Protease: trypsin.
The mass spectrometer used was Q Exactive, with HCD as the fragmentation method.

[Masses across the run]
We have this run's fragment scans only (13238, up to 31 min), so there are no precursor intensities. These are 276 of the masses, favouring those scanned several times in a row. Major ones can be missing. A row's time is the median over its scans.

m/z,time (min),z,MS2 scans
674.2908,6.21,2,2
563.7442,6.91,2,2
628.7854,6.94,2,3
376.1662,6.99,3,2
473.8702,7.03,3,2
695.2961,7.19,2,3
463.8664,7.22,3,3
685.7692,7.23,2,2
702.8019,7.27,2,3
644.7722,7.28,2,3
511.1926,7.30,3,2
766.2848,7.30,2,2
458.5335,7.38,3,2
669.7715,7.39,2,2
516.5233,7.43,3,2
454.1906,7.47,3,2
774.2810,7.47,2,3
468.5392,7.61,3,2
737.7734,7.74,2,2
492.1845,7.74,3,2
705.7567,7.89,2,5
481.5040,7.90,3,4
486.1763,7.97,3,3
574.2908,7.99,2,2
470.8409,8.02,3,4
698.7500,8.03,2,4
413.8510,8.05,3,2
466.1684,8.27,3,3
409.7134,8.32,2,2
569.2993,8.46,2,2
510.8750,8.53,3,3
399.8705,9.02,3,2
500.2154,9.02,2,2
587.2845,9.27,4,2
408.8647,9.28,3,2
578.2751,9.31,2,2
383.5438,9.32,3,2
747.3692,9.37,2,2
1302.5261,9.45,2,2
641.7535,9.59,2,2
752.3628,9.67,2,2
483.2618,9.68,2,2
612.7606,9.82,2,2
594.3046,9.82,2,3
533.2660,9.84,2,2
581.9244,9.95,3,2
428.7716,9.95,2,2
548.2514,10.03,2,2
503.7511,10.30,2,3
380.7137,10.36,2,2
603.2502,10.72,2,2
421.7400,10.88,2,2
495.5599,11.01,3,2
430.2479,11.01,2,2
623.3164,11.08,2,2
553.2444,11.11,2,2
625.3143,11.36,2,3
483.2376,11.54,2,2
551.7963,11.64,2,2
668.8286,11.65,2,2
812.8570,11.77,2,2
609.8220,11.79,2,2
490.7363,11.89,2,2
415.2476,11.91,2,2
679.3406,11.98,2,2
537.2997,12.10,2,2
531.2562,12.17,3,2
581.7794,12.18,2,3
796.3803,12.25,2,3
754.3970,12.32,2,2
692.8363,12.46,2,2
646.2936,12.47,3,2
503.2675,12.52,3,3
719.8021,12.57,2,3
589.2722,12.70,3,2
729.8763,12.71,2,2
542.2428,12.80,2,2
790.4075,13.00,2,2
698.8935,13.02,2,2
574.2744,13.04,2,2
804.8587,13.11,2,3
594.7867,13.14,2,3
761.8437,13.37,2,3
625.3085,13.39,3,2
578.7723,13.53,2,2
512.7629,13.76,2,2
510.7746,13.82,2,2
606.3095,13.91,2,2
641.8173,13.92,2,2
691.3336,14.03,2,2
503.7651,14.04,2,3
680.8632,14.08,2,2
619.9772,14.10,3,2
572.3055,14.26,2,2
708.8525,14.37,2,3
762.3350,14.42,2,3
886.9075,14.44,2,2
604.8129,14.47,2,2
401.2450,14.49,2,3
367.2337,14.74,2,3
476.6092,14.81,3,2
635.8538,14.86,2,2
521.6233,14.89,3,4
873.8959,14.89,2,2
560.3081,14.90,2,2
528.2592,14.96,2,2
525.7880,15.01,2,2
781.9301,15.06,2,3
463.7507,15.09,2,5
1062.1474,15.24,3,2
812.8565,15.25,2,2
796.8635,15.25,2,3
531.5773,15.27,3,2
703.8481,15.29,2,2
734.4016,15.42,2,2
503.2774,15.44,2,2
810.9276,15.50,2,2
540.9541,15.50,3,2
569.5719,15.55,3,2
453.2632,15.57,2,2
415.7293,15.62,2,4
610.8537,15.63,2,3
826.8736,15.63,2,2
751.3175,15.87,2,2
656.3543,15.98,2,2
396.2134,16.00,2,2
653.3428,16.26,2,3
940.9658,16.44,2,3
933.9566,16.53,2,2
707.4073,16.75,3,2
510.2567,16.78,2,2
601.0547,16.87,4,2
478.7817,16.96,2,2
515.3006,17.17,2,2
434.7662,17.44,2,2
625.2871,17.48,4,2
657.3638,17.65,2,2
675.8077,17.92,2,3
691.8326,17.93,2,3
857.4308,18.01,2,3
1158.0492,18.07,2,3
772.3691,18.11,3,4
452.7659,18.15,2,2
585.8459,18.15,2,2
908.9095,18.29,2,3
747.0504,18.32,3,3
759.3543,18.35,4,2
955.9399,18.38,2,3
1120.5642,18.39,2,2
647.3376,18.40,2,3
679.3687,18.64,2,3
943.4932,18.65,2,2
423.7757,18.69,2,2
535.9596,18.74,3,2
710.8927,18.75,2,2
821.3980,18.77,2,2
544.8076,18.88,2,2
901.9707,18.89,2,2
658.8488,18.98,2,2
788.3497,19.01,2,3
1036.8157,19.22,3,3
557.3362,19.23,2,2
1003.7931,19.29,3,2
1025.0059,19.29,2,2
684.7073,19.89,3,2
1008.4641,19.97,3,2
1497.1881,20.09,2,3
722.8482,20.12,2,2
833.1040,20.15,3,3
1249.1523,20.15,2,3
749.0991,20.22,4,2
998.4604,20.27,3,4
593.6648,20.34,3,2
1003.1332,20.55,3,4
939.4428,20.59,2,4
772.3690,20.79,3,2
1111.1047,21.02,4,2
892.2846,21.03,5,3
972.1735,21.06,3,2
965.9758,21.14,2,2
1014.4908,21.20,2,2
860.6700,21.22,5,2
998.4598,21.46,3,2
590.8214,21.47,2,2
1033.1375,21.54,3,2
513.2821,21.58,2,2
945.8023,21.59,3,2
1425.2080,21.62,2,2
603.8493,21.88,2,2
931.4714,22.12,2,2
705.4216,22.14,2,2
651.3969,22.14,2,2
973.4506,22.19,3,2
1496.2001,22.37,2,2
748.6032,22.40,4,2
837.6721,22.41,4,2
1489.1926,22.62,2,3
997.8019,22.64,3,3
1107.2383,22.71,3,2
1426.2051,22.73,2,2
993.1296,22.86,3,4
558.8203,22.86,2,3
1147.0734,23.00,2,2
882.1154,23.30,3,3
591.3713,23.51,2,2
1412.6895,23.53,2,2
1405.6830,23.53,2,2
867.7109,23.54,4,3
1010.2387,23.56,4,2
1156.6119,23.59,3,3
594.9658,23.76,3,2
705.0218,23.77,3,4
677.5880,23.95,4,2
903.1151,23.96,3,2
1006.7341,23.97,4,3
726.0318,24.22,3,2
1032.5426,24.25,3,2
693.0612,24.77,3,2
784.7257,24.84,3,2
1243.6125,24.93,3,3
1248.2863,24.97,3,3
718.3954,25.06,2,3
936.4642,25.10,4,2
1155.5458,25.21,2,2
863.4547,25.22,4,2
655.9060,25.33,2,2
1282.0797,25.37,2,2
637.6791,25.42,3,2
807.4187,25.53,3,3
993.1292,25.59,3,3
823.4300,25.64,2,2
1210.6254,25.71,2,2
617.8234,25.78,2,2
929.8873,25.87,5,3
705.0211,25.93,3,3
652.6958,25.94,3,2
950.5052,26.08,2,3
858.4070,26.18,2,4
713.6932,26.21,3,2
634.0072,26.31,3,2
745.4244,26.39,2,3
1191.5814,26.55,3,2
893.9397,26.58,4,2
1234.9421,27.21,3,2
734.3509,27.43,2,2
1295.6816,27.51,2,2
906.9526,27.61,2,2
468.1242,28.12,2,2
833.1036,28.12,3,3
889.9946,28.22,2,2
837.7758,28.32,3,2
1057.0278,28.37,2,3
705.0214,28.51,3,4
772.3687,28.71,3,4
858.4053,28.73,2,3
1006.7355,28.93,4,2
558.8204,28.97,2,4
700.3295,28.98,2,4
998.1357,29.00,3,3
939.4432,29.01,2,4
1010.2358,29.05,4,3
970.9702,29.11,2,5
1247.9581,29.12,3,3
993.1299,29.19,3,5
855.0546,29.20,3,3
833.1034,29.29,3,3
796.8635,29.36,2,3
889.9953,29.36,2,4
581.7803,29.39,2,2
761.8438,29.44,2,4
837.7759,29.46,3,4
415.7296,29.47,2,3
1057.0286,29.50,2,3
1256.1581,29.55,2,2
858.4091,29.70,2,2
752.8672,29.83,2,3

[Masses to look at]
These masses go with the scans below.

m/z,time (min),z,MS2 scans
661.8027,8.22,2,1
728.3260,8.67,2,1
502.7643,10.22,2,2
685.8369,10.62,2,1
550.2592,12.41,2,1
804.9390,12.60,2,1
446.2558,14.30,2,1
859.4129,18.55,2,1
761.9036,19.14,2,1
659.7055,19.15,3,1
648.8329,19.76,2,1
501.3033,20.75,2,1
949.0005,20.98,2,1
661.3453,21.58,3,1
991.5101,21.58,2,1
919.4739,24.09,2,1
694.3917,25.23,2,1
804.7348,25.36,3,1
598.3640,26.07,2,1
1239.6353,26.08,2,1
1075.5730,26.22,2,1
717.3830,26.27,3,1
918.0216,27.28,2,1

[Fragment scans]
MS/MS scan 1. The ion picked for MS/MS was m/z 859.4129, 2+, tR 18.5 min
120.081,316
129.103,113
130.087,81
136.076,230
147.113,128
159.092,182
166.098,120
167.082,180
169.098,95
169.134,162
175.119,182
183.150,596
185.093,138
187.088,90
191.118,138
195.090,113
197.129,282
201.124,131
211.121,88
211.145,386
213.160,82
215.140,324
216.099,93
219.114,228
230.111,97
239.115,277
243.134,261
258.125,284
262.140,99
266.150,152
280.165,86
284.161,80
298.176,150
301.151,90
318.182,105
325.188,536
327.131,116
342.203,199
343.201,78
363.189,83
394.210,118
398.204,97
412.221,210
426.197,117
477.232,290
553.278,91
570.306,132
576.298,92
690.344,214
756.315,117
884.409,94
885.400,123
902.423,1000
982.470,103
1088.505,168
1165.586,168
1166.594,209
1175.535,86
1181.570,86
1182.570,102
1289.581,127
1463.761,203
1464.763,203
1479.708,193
Shortlist:
1. FAPLNSWPDNVNTDK [high]
Annotation: 902.42 -> y8, 325.19 -> internal-PLN, 120.08 -> immonium F, 477.23 -> y4, 219.11 -> b2, 690.34 -> y6, 412.22 -> internal-PLNS, 159.09 -> immonium W, 1088.51 -> y9, 191.12 -> a2, 147.11 -> y1, 1289.58 -> y11, 885.40 -> y8-NH3, 426.20 -> internal-PDNV, 327.13 -> internal-PDN, 129.10 -> y1-H2O, 262.14 -> y2, 884.41 -> y8-H2O, 576.30 -> y5, 1175.54 -> y10, 363.19 -> y3, 130.09 -> y1-NH3

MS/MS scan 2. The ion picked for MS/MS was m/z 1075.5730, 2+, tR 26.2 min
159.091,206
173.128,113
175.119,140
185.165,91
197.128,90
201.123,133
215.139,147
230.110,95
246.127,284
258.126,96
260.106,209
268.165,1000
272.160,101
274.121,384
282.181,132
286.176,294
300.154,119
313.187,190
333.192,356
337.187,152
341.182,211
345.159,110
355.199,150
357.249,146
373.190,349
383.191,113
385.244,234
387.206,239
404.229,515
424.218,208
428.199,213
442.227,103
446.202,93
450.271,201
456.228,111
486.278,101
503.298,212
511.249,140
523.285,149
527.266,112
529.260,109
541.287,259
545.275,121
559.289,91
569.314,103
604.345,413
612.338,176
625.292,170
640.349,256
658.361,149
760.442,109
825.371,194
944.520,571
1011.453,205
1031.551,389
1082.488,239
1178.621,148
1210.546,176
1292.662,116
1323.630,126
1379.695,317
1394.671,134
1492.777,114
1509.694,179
Shortlist:
1. ATLVC(cam)LISNFSPSGVTVAWK [high]
Annotation: 268.17 -> b3-H2O, 944.52 -> y9, 404.23 -> y3, 604.35 -> y5, 1031.55 -> y10, 274.12 -> internal-C(cam)L, 333.19 -> y2, 373.19 -> internal-LVC(cam), 1379.70 -> y13, 286.18 -> b3, 246.13 -> internal-C(cam)L-CO, 640.35 -> b6-H2O, 387.21 -> y3-NH3, 385.24 -> b4, 503.30 -> y4, 341.18 -> internal-PSGV, 260.11 -> internal-VC(cam), 159.09 -> immonium W, 658.36 -> b6, 1178.62 -> y11, 215.14 -> internal-TL, 357.25 -> a4, 201.12 -> internal-IS, 545.28 -> b5, 1292.66 -> y12, 1492.78 -> y14, 173.13 -> internal-IS-CO, 527.27 -> b5-H2O, 760.44 -> y7, 442.23 -> internal-PSGVT, 272.16 -> internal-TVA, 486.28 -> internal-LVC(cam)L, 258.13 -> internal-AW, 446.20 -> internal-NFSP, 197.13 -> internal-TL-H2O

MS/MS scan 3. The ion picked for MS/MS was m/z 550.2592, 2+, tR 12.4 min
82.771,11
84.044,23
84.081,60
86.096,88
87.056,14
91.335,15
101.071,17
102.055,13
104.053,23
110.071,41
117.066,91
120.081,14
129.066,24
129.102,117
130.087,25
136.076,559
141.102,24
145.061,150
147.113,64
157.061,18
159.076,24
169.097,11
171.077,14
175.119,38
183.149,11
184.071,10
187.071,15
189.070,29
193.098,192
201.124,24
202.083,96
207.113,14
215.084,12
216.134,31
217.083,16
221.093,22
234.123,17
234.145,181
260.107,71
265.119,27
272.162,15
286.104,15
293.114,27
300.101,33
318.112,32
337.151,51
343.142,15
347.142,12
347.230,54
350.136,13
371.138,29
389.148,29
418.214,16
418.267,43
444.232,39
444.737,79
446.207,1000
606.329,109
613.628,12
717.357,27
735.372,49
Shortlist:
1. SGGYEGMALSK [high]
Annotation: 136.08 -> immonium Y, 193.10 -> internal-GY-CO, 234.15 -> y2, 145.06 -> b2, 129.10 -> y1-H2O, 606.33 -> y6, 202.08 -> b3, 117.07 -> a2, 86.10 -> immonium L/I, 260.11 -> internal-GMA, 147.11 -> y1, 84.08 -> immonium K-NH3, 347.23 -> y3, 735.37 -> y7, 418.27 -> y4, 300.10 -> internal-EGM-H2O, 318.11 -> internal-EGM, 216.13 -> y2-H2O, 189.07 -> internal-GM, 389.15 -> internal-EGMA, 265.12 -> internal-YE-CO, 717.36 -> y7-H2O, 293.11 -> internal-YE, 130.09 -> y1-NH3, 159.08 -> internal-EG-CO, 201.12 -> internal-LS, 84.04 -> immonium E-H2O, 104.05 -> immonium M, 221.09 -> internal-GY, 272.16 -> internal-ALS, 187.07 -> internal-EG, 350.14 -> internal-GYE, 102.06 -> immonium E, 184.07 -> b3-H2O

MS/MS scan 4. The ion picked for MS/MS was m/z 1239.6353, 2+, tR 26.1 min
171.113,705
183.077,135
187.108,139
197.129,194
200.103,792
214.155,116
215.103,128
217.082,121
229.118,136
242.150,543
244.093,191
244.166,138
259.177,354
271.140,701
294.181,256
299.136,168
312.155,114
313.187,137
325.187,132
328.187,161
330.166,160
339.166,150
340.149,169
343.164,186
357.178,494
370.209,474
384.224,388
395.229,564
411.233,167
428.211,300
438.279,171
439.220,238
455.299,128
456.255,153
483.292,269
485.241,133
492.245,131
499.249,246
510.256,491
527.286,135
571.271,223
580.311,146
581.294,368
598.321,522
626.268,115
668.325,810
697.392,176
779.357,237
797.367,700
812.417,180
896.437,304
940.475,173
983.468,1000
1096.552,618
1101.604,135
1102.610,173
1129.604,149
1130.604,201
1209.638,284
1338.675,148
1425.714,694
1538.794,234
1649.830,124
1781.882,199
Shortlist:
1. VAAQLDVDQISEIISVESADTFK [high]
Annotation: 983.47 -> y9, 668.33 -> y6, 200.10 -> internal-AQ, 171.11 -> b2, 271.14 -> internal-AAQ, 797.37 -> y7, 1425.71 -> y13, 1096.55 -> y10, 395.23 -> y3, 242.15 -> b3, 598.32 -> b6, 357.18 -> internal-QLD, 510.26 -> y4, 370.21 -> b4, 384.22 -> internal-AAQL, 581.29 -> y5, 896.44 -> y8, 1209.64 -> y11, 483.29 -> b5, 294.18 -> y2, 779.36 -> y7-H2O, 1538.79 -> y14, 1781.88 -> y16, 244.09 -> internal-DQ, 343.16 -> internal-VDQ, 812.42 -> b8, 697.39 -> b7, 940.48 -> b9, 328.19 -> internal-LDV, 330.17 -> internal-ISE, 1338.68 -> y12, 580.31 -> b6-H2O, 187.11 -> internal-SV, 313.19 -> internal-AQL, 229.12 -> internal-LD, 492.25 -> y4-H2O, 215.10 -> internal-DV, 455.30 -> a5, 1649.83 -> y15-NH3, 217.08 -> internal-SE, 214.16 -> a3, 312.16 -> internal-ISE-H2O

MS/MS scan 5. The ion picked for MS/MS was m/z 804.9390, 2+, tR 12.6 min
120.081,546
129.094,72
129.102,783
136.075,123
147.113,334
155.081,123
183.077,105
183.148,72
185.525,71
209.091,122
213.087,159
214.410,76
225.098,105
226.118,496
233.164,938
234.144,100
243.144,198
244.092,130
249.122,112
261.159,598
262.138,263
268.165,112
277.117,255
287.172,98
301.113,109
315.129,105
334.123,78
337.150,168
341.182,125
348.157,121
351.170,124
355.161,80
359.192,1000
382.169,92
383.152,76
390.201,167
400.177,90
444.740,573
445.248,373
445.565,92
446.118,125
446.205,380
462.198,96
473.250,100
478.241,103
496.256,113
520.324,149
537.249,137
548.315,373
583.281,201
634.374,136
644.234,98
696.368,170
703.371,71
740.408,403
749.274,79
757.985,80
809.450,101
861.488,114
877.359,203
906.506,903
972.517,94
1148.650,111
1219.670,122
Shortlist:
1. IFEANKPLLSHPDK [high]
Annotation: 359.19 -> y3, 233.16 -> a2, 906.51 -> y8, 129.10 -> y1-H2O, 261.16 -> b2, 120.08 -> immonium F, 548.32 -> b10-H2O++, 445.25 -> y8-NH3++, 147.11 -> y1, 262.14 -> y2, 277.12 -> internal-FE, 583.28 -> y5, 243.14 -> internal-NK, 696.37 -> y6, 390.20 -> b3, 213.09 -> internal-PD, 341.18 -> y3-H2O, 1219.67 -> y11, 348.16 -> internal-FEA, 496.26 -> y4, 249.12 -> internal-FE-CO, 1148.65 -> y10, 225.10 -> internal-SH, 315.13 -> internal-EAN, 478.24 -> y4-H2O, 809.45 -> y7, 462.20 -> internal-FEAN, 703.37 -> b6

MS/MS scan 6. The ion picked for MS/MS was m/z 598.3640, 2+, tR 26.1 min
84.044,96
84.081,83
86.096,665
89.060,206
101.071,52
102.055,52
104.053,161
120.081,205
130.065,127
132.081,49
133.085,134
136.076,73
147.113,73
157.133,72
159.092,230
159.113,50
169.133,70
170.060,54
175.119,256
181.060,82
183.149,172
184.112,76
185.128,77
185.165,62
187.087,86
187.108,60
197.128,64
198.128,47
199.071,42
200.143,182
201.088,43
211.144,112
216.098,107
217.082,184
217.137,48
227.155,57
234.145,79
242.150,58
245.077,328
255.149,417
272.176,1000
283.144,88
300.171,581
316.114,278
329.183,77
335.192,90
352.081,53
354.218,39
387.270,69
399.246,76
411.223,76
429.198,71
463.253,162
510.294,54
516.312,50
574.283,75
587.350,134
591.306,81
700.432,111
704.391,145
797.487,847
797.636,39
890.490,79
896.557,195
Shortlist:
1. WLVPLAEVLR [high]
Annotation: 272.18 -> a2, 797.49 -> y7, 86.10 -> immonium L/I, 300.17 -> b2, 175.12 -> y1, 159.09 -> immonium W, 896.56 -> y8, 183.15 -> internal-PL-CO, 587.35 -> y5, 211.14 -> internal-PL, 700.43 -> y6, 84.04 -> immonium E-H2O, 185.13 -> internal-LA, 411.22 -> internal-PLAE, 157.13 -> internal-LA-CO, 169.13 -> internal-VP-CO, 387.27 -> y3, 197.13 -> internal-VP, 510.29 -> internal-PLAEV, 102.06 -> immonium E, 516.31 -> y4, 201.09 -> internal-AE

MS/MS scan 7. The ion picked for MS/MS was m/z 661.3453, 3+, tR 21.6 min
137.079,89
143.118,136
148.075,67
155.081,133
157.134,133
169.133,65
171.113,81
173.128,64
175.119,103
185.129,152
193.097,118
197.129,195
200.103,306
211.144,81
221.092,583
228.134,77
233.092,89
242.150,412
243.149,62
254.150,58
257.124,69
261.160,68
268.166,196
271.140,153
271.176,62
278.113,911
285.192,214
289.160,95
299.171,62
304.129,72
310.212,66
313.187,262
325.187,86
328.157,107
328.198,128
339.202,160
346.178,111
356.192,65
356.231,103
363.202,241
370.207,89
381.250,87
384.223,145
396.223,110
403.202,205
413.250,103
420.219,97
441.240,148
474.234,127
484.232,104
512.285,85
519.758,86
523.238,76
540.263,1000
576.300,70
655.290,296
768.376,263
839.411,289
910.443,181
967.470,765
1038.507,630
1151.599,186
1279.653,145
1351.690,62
Shortlist:
1. YGGLGALAGALAGAAIDHNNR [high]
Annotation: 540.26 -> y4, 278.11 -> b3, 967.47 -> y9, 1038.51 -> y10, 221.09 -> b2, 242.15 -> internal-LGA, 200.10 -> internal-AGA, 655.29 -> y5, 839.41 -> y7, 768.38 -> y6, 313.19 -> internal-GALA, 403.20 -> y3, 1151.60 -> y11, 910.44 -> y8, 271.14 -> internal-AGAA, 185.13 -> internal-AL, 1279.65 -> y13, 143.12 -> internal-GL-CO, 157.13 -> internal-AL-CO, 193.10 -> a2, 175.12 -> y1, 289.16 -> y2, 519.76 -> y10++, 171.11 -> internal-GL, 228.13 -> internal-GGL, 523.24 -> y4-NH3, 576.30 -> y11++, 299.17 -> internal-GLGA

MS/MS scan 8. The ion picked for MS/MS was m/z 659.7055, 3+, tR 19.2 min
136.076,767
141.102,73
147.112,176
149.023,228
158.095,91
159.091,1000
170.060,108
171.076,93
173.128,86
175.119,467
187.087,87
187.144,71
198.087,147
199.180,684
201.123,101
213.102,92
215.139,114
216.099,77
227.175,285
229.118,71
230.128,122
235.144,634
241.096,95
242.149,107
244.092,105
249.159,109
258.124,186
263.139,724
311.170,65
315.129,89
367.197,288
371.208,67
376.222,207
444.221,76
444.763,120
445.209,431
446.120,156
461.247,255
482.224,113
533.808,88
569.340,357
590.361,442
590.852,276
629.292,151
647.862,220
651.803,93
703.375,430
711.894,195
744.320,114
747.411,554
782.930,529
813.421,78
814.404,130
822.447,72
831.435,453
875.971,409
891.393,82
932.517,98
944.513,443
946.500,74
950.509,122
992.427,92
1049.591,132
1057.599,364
Shortlist:
1. ILWAAQDIVQNRPPLSR [high]
Annotation: 159.09 -> immonium W, 199.18 -> a2, 747.41 -> y13++, 782.93 -> y14++, 175.12 -> y1, 703.38 -> y12-NH3++, 875.97 -> y15++, 569.34 -> y5, 227.18 -> b2, 647.86 -> y11++, 711.89 -> y12++, 258.12 -> internal-WA, 1049.59 -> y9-NH3, 950.51 -> y8-NH3, 230.13 -> internal-WA-CO, 244.09 -> internal-QD, 201.12 -> internal-LS, 932.52 -> y16++, 158.10 -> y1-NH3, 315.13 -> internal-AQD, 533.81 -> y9++, 173.13 -> internal-LS-CO, 216.10 -> internal-QD-CO, 229.12 -> internal-DI, 371.21 -> internal-LWA

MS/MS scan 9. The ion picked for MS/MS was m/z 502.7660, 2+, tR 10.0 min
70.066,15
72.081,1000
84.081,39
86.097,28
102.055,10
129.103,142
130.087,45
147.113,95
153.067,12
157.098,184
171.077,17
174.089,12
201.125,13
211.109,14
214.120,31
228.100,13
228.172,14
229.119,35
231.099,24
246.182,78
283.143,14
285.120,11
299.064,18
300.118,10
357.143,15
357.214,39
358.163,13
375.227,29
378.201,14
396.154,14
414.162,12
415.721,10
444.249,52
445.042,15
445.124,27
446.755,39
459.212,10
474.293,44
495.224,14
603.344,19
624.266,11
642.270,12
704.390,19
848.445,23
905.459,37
Shortlist:
1. VGGSTEVEVK [high]
Annotation: 72.08 -> immonium V, 157.10 -> b2, 129.10 -> a2, 147.11 -> y1, 246.18 -> y2, 130.09 -> y1-NH3, 474.29 -> y4, 357.21 -> y3-H2O, 84.08 -> immonium K-NH3, 905.46 -> y9, 229.12 -> internal-EV, 214.12 -> b3, 375.23 -> y3, 231.10 -> internal-TE, 848.45 -> y8, 704.39 -> y6, 603.34 -> y5, 228.17 -> y2-H2O, 283.14 -> b4-H2O, 211.11 -> internal-EV-H2O, 201.13 -> internal-EV-CO, 358.16 -> internal-EVE, 459.21 -> internal-TEVE, 415.72 -> y8-H2O++, 102.06 -> immonium E

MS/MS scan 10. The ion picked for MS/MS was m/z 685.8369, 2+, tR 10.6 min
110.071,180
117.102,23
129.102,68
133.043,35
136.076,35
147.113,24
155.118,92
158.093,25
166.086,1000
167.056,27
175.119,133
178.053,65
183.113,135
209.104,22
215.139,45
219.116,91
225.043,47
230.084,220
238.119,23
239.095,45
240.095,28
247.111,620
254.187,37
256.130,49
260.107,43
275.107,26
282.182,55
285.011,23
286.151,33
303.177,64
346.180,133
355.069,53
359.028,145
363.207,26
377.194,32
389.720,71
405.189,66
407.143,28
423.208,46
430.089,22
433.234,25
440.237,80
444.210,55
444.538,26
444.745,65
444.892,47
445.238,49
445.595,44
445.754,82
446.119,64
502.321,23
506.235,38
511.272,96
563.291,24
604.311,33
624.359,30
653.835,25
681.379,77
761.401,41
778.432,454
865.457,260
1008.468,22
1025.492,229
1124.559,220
Shortlist:
1. VM(ox)VC(cam)SPGLAHQR [high]
Annotation: 247.11 -> b2, 778.43 -> y7, 865.46 -> y8, 1025.49 -> y9, 1124.56 -> y10, 110.07 -> immonium H, 183.11 -> b2-CH4SO, 346.18 -> b3, 175.12 -> y1, 511.27 -> y4, 219.12 -> a2, 440.24 -> y3, 681.38 -> y6, 389.72 -> y7++, 303.18 -> y2, 282.18 -> b3-CH4SO, 423.21 -> y3-NH3, 260.11 -> internal-VC(cam), 761.40 -> y7-NH3, 133.04 -> immonium C(cam), 286.15 -> y2-NH3, 624.36 -> y5, 407.14 -> internal-M(ox)VC(cam), 158.09 -> y1-NH3, 433.23 -> y8++, 653.84 -> precursor-CH4SO++, 1008.47 -> y9-NH3, 209.10 -> internal-AH

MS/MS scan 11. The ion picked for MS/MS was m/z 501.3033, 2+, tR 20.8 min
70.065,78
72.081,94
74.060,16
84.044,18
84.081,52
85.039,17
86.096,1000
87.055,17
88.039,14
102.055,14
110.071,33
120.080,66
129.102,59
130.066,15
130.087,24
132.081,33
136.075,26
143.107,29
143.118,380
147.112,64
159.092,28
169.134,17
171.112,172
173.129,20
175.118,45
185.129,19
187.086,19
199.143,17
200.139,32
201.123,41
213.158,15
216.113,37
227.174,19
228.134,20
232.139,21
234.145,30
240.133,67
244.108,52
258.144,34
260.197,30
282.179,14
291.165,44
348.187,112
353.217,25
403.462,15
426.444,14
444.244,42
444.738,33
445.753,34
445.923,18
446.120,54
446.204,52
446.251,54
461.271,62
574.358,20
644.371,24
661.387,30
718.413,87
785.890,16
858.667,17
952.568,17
Shortlist:
1. GLLGSLLGGSK [high]
Annotation: 86.10 -> immonium L/I, 143.12 -> a2, 171.11 -> b2, 348.19 -> y4, 718.41 -> y8, 240.13 -> internal-LGS-H2O, 147.11 -> y1, 461.27 -> y5, 129.10 -> y1-H2O, 84.08 -> immonium K-NH3, 291.17 -> y3, 444.24 -> y5-NH3, 201.12 -> internal-SL, 258.14 -> internal-LGS, 234.15 -> y2, 661.39 -> y7, 130.09 -> y1-NH3, 228.13 -> internal-LGG, 173.13 -> internal-SL-CO, 574.36 -> y6, 227.17 -> internal-LL

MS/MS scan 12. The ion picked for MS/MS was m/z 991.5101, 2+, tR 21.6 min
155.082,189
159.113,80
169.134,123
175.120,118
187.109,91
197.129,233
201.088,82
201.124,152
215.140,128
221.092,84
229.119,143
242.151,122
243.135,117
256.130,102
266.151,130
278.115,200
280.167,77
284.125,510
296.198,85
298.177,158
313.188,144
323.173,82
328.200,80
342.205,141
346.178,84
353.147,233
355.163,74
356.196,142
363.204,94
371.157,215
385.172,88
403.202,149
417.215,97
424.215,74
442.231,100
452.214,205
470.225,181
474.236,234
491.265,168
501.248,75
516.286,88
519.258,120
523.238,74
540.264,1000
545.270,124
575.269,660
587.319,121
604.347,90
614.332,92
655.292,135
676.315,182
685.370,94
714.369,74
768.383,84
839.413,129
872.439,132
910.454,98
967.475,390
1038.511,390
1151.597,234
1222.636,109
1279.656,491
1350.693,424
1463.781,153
The same neutral mass as scan 7, at another charge and at about the same time. Shared peaks include that scan's y5, y6, y7, y8, y9, y10, y11 and y13.
Shortlist:
1. YGGLGALAGALAGAAIDHNNR [high]
Annotation: 540.26 -> y4, 1279.66 -> y13, 1350.69 -> y14, 1038.51 -> y10, 967.48 -> y9, 1151.60 -> y11, 278.12 -> b3, 491.27 -> a6, 1463.78 -> y15, 201.12 -> internal-ID-CO, 403.20 -> y3, 313.19 -> internal-GALA, 229.12 -> internal-ID, 655.29 -> y5, 839.41 -> y7, 242.15 -> internal-LGA, 519.26 -> b6, 175.12 -> y1, 1222.64 -> y12, 910.45 -> y8, 685.37 -> b8-H2O, 614.33 -> b7-H2O, 221.09 -> b2, 768.38 -> y6, 501.25 -> b6-H2O, 523.24 -> y4-NH3

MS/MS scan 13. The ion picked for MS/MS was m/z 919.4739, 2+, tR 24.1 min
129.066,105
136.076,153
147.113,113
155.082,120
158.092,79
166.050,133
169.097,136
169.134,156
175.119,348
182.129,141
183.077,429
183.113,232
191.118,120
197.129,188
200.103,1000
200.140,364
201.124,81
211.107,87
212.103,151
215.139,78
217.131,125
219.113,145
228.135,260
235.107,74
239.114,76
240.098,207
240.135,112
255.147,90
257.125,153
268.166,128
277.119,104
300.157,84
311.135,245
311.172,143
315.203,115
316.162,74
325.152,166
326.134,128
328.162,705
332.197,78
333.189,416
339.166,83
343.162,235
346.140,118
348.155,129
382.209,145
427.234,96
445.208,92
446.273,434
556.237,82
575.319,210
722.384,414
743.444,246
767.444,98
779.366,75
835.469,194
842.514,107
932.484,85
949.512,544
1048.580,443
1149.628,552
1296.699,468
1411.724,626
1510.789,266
Shortlist:
1. AQQVDFTVNIFEIGTR [high]
Annotation: 200.10 -> b2, 328.16 -> b3, 1411.72 -> y12, 1149.63 -> y10, 949.51 -> y8, 1296.70 -> y11, 1048.58 -> y9, 446.27 -> y4, 183.08 -> b2-NH3, 333.19 -> y3, 722.38 -> y6, 200.14 -> internal-QV-CO, 175.12 -> y1, 1510.79 -> y13, 228.14 -> internal-QV, 311.14 -> b3-NH3, 343.16 -> internal-QVD, 183.11 -> internal-TV-H2O, 575.32 -> y5, 835.47 -> y7, 257.13 -> internal-QQ, 277.12 -> internal-FE, 427.23 -> b4, 932.48 -> y8-NH3, 300.16 -> internal-EIG, 201.12 -> internal-TV, 158.09 -> y1-NH3, 316.16 -> y3-NH3

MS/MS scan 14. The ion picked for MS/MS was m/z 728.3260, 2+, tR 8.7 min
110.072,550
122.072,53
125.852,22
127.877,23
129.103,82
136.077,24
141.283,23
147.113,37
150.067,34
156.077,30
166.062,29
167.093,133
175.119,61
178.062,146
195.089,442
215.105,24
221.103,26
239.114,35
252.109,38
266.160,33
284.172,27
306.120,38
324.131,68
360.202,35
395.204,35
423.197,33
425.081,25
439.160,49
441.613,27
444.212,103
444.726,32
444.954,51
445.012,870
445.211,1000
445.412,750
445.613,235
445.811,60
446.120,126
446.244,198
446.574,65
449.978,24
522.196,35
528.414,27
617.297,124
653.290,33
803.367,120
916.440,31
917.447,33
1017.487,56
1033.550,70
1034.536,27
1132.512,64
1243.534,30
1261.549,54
Shortlist:
1. GHEDTIADQEANR [high]
Annotation: 110.07 -> immonium H, 195.09 -> b2, 167.09 -> a2, 617.30 -> y5, 803.37 -> y7, 324.13 -> b3, 1132.51 -> y10, 175.12 -> y1, 1017.49 -> y9, 1261.55 -> y11, 439.16 -> b4, 306.12 -> b3-H2O, 360.20 -> y3, 522.20 -> b5-H2O, 653.29 -> b6, 917.45 -> y8 M+1, 916.44 -> y8, 1243.53 -> y11-H2O

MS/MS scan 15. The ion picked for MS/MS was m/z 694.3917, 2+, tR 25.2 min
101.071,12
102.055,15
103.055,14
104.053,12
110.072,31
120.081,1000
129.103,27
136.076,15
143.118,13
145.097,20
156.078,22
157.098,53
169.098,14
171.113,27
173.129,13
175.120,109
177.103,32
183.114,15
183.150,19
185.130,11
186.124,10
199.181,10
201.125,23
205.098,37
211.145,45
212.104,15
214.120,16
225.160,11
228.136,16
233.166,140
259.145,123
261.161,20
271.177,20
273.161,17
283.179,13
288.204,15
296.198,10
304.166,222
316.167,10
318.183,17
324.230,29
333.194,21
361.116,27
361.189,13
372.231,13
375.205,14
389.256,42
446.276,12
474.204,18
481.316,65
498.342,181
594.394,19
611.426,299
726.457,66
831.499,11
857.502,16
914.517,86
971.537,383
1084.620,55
Shortlist:
1. VGFIGGMDIPLIR [high]
Annotation: 120.08 -> immonium F, 971.54 -> y9, 611.43 -> y5, 304.17 -> b3, 498.34 -> y4, 233.17 -> internal-FI-CO, 175.12 -> y1, 914.52 -> y8, 726.46 -> y6, 481.32 -> y4-NH3, 1084.62 -> y10, 157.10 -> b2, 211.15 -> internal-IP, 205.10 -> internal-GF, 177.10 -> internal-GF-CO, 324.23 -> internal-IPL, 361.12 -> internal-GGMD, 129.10 -> a2, 171.11 -> internal-IG, 261.16 -> internal-FI, 271.18 -> y2-NH3, 183.15 -> internal-IP-CO, 594.39 -> y5-NH3, 318.18 -> internal-GFI, 857.50 -> y7, 228.14 -> internal-IGG, 288.20 -> y2, 375.21 -> internal-GFIG, 143.12 -> internal-IG-CO, 104.05 -> immonium M

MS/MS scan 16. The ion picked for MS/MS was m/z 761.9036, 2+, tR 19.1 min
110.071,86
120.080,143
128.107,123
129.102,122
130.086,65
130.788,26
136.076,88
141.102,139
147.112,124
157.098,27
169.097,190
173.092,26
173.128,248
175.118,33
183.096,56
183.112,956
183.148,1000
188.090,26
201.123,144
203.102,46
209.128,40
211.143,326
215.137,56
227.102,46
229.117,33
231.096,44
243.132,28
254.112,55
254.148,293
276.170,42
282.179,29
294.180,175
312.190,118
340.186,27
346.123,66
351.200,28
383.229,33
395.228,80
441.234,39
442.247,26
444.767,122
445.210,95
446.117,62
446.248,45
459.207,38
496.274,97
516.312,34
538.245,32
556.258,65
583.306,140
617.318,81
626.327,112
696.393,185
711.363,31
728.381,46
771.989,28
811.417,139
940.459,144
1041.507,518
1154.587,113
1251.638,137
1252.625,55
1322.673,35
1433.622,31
Shortlist:
1. VTAPITEN(deam)LSTTFK [high]
Annotation: 183.15 -> internal-PI-CO, 183.11 -> b2-H2O, 1041.51 -> y9, 211.14 -> internal-PI, 254.15 -> b3-H2O, 173.13 -> a2, 169.10 -> internal-AP, 696.39 -> y6, 294.18 -> y2, 940.46 -> y8, 201.12 -> b2, 120.08 -> immonium F, 583.31 -> y5, 811.42 -> y7, 141.10 -> internal-AP-CO, 1251.64 -> y11, 147.11 -> y1, 129.10 -> y1-H2O, 312.19 -> internal-PIT, 1154.59 -> y10, 626.33 -> y11++, 496.27 -> y4, 617.32 -> y11-H2O++, 395.23 -> y3, 346.12 -> internal-TEN(deam), 130.09 -> y1-NH3, 556.26 -> internal-PITEN(deam), 215.14 -> internal-IT, 203.10 -> internal-TT, 231.10 -> internal-TE, 276.17 -> y2-H2O, 441.23 -> internal-PITE, 459.21 -> internal-ITEN(deam), 1322.67 -> y12, 383.23 -> internal-TAPI, 229.12 -> internal-N(deam)L, 282.18 -> internal-API, 351.20 -> b4-H2O, 173.09 -> internal-TA

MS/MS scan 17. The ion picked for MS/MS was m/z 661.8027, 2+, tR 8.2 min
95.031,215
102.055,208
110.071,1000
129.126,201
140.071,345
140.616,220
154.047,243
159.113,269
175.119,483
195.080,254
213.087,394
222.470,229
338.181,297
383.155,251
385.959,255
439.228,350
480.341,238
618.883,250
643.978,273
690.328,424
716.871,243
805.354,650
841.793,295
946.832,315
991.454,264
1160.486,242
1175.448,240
Shortlist:
1. ETTSVDNHTYR [high]
Annotation: 110.07 -> immonium H, 805.35 -> y6, 175.12 -> y1, 690.33 -> y5, 213.09 -> b2-H2O, 439.23 -> y3, 338.18 -> y2, 991.45 -> y8, 102.06 -> a1

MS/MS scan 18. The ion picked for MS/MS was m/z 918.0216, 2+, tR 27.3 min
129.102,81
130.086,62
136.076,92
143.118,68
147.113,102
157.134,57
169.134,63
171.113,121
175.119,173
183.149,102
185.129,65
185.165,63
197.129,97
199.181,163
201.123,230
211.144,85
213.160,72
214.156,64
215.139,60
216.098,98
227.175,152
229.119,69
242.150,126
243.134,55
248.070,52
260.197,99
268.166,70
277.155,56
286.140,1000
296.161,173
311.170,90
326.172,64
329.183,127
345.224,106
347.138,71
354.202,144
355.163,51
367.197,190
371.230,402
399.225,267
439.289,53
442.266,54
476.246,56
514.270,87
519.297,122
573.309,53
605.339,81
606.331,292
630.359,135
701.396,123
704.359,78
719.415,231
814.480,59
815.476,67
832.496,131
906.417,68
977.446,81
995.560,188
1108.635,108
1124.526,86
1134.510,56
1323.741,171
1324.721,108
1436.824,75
Shortlist:
1. LGDILSQLYILSC(cam)VLK [high]
Annotation: 286.14 -> b3, 371.23 -> a4, 606.33 -> y5, 399.23 -> b4, 719.42 -> y6, 201.12 -> internal-LS, 995.56 -> y8, 1323.74 -> y11, 199.18 -> internal-IL-CO, 227.18 -> internal-IL, 832.50 -> y7, 329.18 -> internal-LSQ, 242.15 -> internal-QL, 701.40 -> y6-H2O, 519.30 -> y4, 171.11 -> b2, 1108.64 -> y9, 147.11 -> y1, 260.20 -> y2, 216.10 -> internal-SQ, 136.08 -> immonium Y, 311.17 -> internal-LSQ-H2O, 129.10 -> y1-H2O, 1436.82 -> y12, 213.16 -> internal-VL, 347.14 -> internal-SC(cam)V, 229.12 -> internal-DI, 143.12 -> a2, 815.48 -> y7-NH3, 214.16 -> internal-QL-CO, 185.17 -> internal-VL-CO, 130.09 -> y1-NH3, 814.48 -> y7-H2O, 277.16 -> internal-LY, 442.27 -> internal-ILSQ, 248.07 -> internal-SC(cam)

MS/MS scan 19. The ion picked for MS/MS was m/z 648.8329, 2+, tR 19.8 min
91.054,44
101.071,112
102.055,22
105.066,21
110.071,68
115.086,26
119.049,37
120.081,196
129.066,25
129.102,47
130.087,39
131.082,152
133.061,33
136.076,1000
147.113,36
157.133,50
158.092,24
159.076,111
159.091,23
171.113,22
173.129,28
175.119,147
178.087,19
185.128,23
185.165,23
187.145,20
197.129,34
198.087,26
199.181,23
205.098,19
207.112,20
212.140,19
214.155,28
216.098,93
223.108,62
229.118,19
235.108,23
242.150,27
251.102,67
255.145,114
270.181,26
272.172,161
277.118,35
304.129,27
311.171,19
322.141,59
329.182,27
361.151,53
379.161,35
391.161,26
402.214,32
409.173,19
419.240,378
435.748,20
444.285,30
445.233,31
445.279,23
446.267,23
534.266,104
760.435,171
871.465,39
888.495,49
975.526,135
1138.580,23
Shortlist:
1. SAYSQILDFPR [high]
Annotation: 136.08 -> immonium Y, 419.24 -> y3, 120.08 -> immonium F, 760.44 -> y6, 272.17 -> y2, 131.08 -> a2, 175.12 -> y1, 975.53 -> y8, 255.15 -> y2-NH3, 101.07 -> immonium Q, 159.08 -> b2, 534.27 -> y4, 216.10 -> internal-SQ, 251.10 -> internal-YS, 223.11 -> internal-YS-CO, 322.14 -> b3, 361.15 -> internal-YSQ-H2O, 888.50 -> y7, 871.47 -> y7-NH3, 379.16 -> internal-YSQ, 402.21 -> y3-NH3, 214.16 -> internal-QI-CO, 242.15 -> internal-QI, 304.13 -> b3-H2O, 329.18 -> internal-SQI, 391.16 -> b4-H2O, 198.09 -> internal-SQ-H2O, 158.09 -> y1-NH3, 235.11 -> internal-AY, 1138.58 -> y9, 207.11 -> internal-AY-CO, 435.75 -> y7-H2O++, 229.12 -> internal-LD, 409.17 -> b4, 311.17 -> internal-SQI-H2O

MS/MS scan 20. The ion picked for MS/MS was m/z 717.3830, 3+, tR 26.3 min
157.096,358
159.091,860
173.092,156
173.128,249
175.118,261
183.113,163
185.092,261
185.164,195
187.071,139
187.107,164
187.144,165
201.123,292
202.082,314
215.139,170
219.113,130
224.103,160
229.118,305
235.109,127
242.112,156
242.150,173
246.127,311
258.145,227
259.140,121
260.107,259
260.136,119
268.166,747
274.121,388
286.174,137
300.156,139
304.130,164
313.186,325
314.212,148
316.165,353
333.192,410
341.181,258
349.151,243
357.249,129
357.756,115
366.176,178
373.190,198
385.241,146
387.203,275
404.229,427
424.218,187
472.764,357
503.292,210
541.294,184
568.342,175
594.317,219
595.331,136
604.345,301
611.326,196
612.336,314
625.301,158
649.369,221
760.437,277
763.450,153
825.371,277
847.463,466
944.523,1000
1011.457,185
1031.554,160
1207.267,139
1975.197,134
Same neutral mass as scan 2, at another charge and at about the same time. Recurring here: scan 2's b4, y2, y3, y4, y5, y7, y9 and y10.
Shortlist:
1. ATLVC(cam)LISNFSPSGVTVAWK [high]
Annotation: 944.52 -> y9, 159.09 -> immonium W, 268.17 -> b3-H2O, 847.46 -> y8, 404.23 -> y3, 333.19 -> y2, 472.76 -> y9++, 316.17 -> y2-NH3, 604.35 -> y5, 760.44 -> y7, 387.20 -> y3-NH3, 341.18 -> internal-PSGV, 349.15 -> internal-SNF, 258.15 -> internal-GVT, 503.29 -> y4, 373.19 -> internal-LVC(cam), 541.29 -> internal-PSGVTV, 1031.55 -> y10, 224.10 -> internal-PSG-H2O, 173.09 -> b2, 242.11 -> internal-PSG, 385.24 -> b4, 286.17 -> b3, 357.25 -> a4

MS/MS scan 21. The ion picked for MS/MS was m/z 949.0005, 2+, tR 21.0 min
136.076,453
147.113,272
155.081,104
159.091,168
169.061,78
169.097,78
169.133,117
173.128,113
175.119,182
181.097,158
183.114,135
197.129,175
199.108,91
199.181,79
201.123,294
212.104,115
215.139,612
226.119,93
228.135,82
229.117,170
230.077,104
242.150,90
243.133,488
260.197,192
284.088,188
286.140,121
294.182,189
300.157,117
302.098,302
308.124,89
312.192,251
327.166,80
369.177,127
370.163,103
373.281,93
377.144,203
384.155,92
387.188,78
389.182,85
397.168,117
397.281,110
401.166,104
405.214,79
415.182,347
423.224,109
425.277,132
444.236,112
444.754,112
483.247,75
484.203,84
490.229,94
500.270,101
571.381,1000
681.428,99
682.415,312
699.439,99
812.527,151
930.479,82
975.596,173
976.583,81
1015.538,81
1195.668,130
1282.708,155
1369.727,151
Shortlist:
1. LEGDLSSGYYIQPTLLK [high]
Annotation: 571.38 -> y5, 215.14 -> a2, 243.13 -> b2, 136.08 -> immonium Y, 415.18 -> b4, 682.42 -> y6-NH3, 302.10 -> internal-EGD, 201.12 -> internal-LS, 147.11 -> y1, 312.19 -> internal-PTL, 260.20 -> y2, 294.18 -> internal-PTL-H2O, 284.09 -> internal-EGD-H2O, 975.60 -> y8, 229.12 -> internal-DL, 181.10 -> internal-PT-H2O, 1282.71 -> y11, 1369.73 -> y12, 812.53 -> y7, 183.11 -> internal-LS-H2O, 425.28 -> internal-PTLL, 1195.67 -> y10, 286.14 -> internal-GDL, 300.16 -> b3, 397.17 -> b4-H2O, 173.13 -> internal-LS-CO, 699.44 -> y6, 681.43 -> y6-H2O, 226.12 -> internal-QP, 373.28 -> y3, 384.16 -> internal-GYY, 199.11 -> internal-PT, 242.15 -> internal-IQ, 308.12 -> internal-SGY, 327.17 -> internal-QPT, 405.21 -> internal-YIQ, 387.19 -> a4

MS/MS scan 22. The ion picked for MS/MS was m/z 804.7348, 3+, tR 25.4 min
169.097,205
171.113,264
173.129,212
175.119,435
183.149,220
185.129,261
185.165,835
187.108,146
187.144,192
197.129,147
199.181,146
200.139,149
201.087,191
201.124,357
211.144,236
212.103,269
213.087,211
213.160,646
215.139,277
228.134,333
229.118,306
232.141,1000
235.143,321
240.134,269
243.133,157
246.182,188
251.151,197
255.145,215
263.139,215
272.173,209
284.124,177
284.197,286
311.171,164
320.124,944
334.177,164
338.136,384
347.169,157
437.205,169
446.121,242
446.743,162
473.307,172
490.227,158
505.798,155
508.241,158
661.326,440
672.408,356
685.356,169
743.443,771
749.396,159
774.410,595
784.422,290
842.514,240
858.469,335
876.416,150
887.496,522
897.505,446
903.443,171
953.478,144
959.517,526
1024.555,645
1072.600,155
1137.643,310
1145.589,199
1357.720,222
Shortlist:
1. SSYVAVGDFEGYLHLLSQVDGR [high]
Annotation: 232.14 -> y2, 320.12 -> b3-H2O, 1024.56 -> y9, 774.41 -> y7, 887.50 -> y8, 661.33 -> y6, 175.12 -> y1, 338.14 -> b3, 228.13 -> internal-AVG, 1137.64 -> y10, 1357.72 -> y12, 903.44 -> y16++, 437.21 -> b4, 334.18 -> internal-YVA, 508.24 -> b5, 490.23 -> b5-H2O, 347.17 -> y3

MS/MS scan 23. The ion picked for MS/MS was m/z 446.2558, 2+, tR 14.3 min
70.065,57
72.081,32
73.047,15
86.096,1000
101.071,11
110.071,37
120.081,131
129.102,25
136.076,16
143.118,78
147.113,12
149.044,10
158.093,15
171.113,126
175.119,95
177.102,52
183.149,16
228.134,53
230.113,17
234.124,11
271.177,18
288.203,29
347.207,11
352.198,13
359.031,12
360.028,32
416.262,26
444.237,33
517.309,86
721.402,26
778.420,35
Shortlist:
1. LGGFTQIR [high]
Annotation: 86.10 -> immonium L/I, 120.08 -> immonium F, 171.11 -> b2, 175.12 -> y1, 517.31 -> y4, 143.12 -> a2, 228.13 -> b3, 778.42 -> y7, 288.20 -> y2, 416.26 -> y3, 721.40 -> y6, 271.18 -> y2-NH3, 230.11 -> internal-TQ, 158.09 -> y1-NH3, 352.20 -> y6-H2O++, 101.07 -> immonium Q

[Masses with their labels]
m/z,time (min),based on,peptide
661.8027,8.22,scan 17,ETTSVDNHTYR
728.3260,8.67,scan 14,GHEDTIADQEANR
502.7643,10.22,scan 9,VGGSTEVEVK
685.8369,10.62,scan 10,VM(ox)VC(cam)SPGLAHQR
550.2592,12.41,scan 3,SGGYEGMALSK
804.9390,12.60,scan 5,IFEANKPLLSHPDK
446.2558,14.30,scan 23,LGGFTQIR
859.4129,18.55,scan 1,FAPLNSWPDNVNTDK
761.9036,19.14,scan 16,VTAPITEN(deam)LSTTFK
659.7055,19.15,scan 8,ILWAAQDIVQNRPPLSR
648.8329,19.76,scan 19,SAYSQILDFPR
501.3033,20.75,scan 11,GLLGSLLGGSK
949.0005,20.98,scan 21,LEGDLSSGYYIQPTLLK
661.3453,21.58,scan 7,YGGLGALAGALAGAAIDHNNR
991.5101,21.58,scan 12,YGGLGALAGALAGAAIDHNNR
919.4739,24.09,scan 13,AQQVDFTVNIFEIGTR
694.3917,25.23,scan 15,VGFIGGMDIPLIR
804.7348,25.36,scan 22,SSYVAVGDFEGYLHLLSQVDGR
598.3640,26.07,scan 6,WLVPLAEVLR
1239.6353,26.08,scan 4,VAAQLDVDQISEIISVESADTFK
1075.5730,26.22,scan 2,ATLVC(cam)LISNFSPSGVTVAWK
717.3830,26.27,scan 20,ATLVC(cam)LISNFSPSGVTVAWK
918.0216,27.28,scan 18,LGDILSQLYILSC(cam)VLK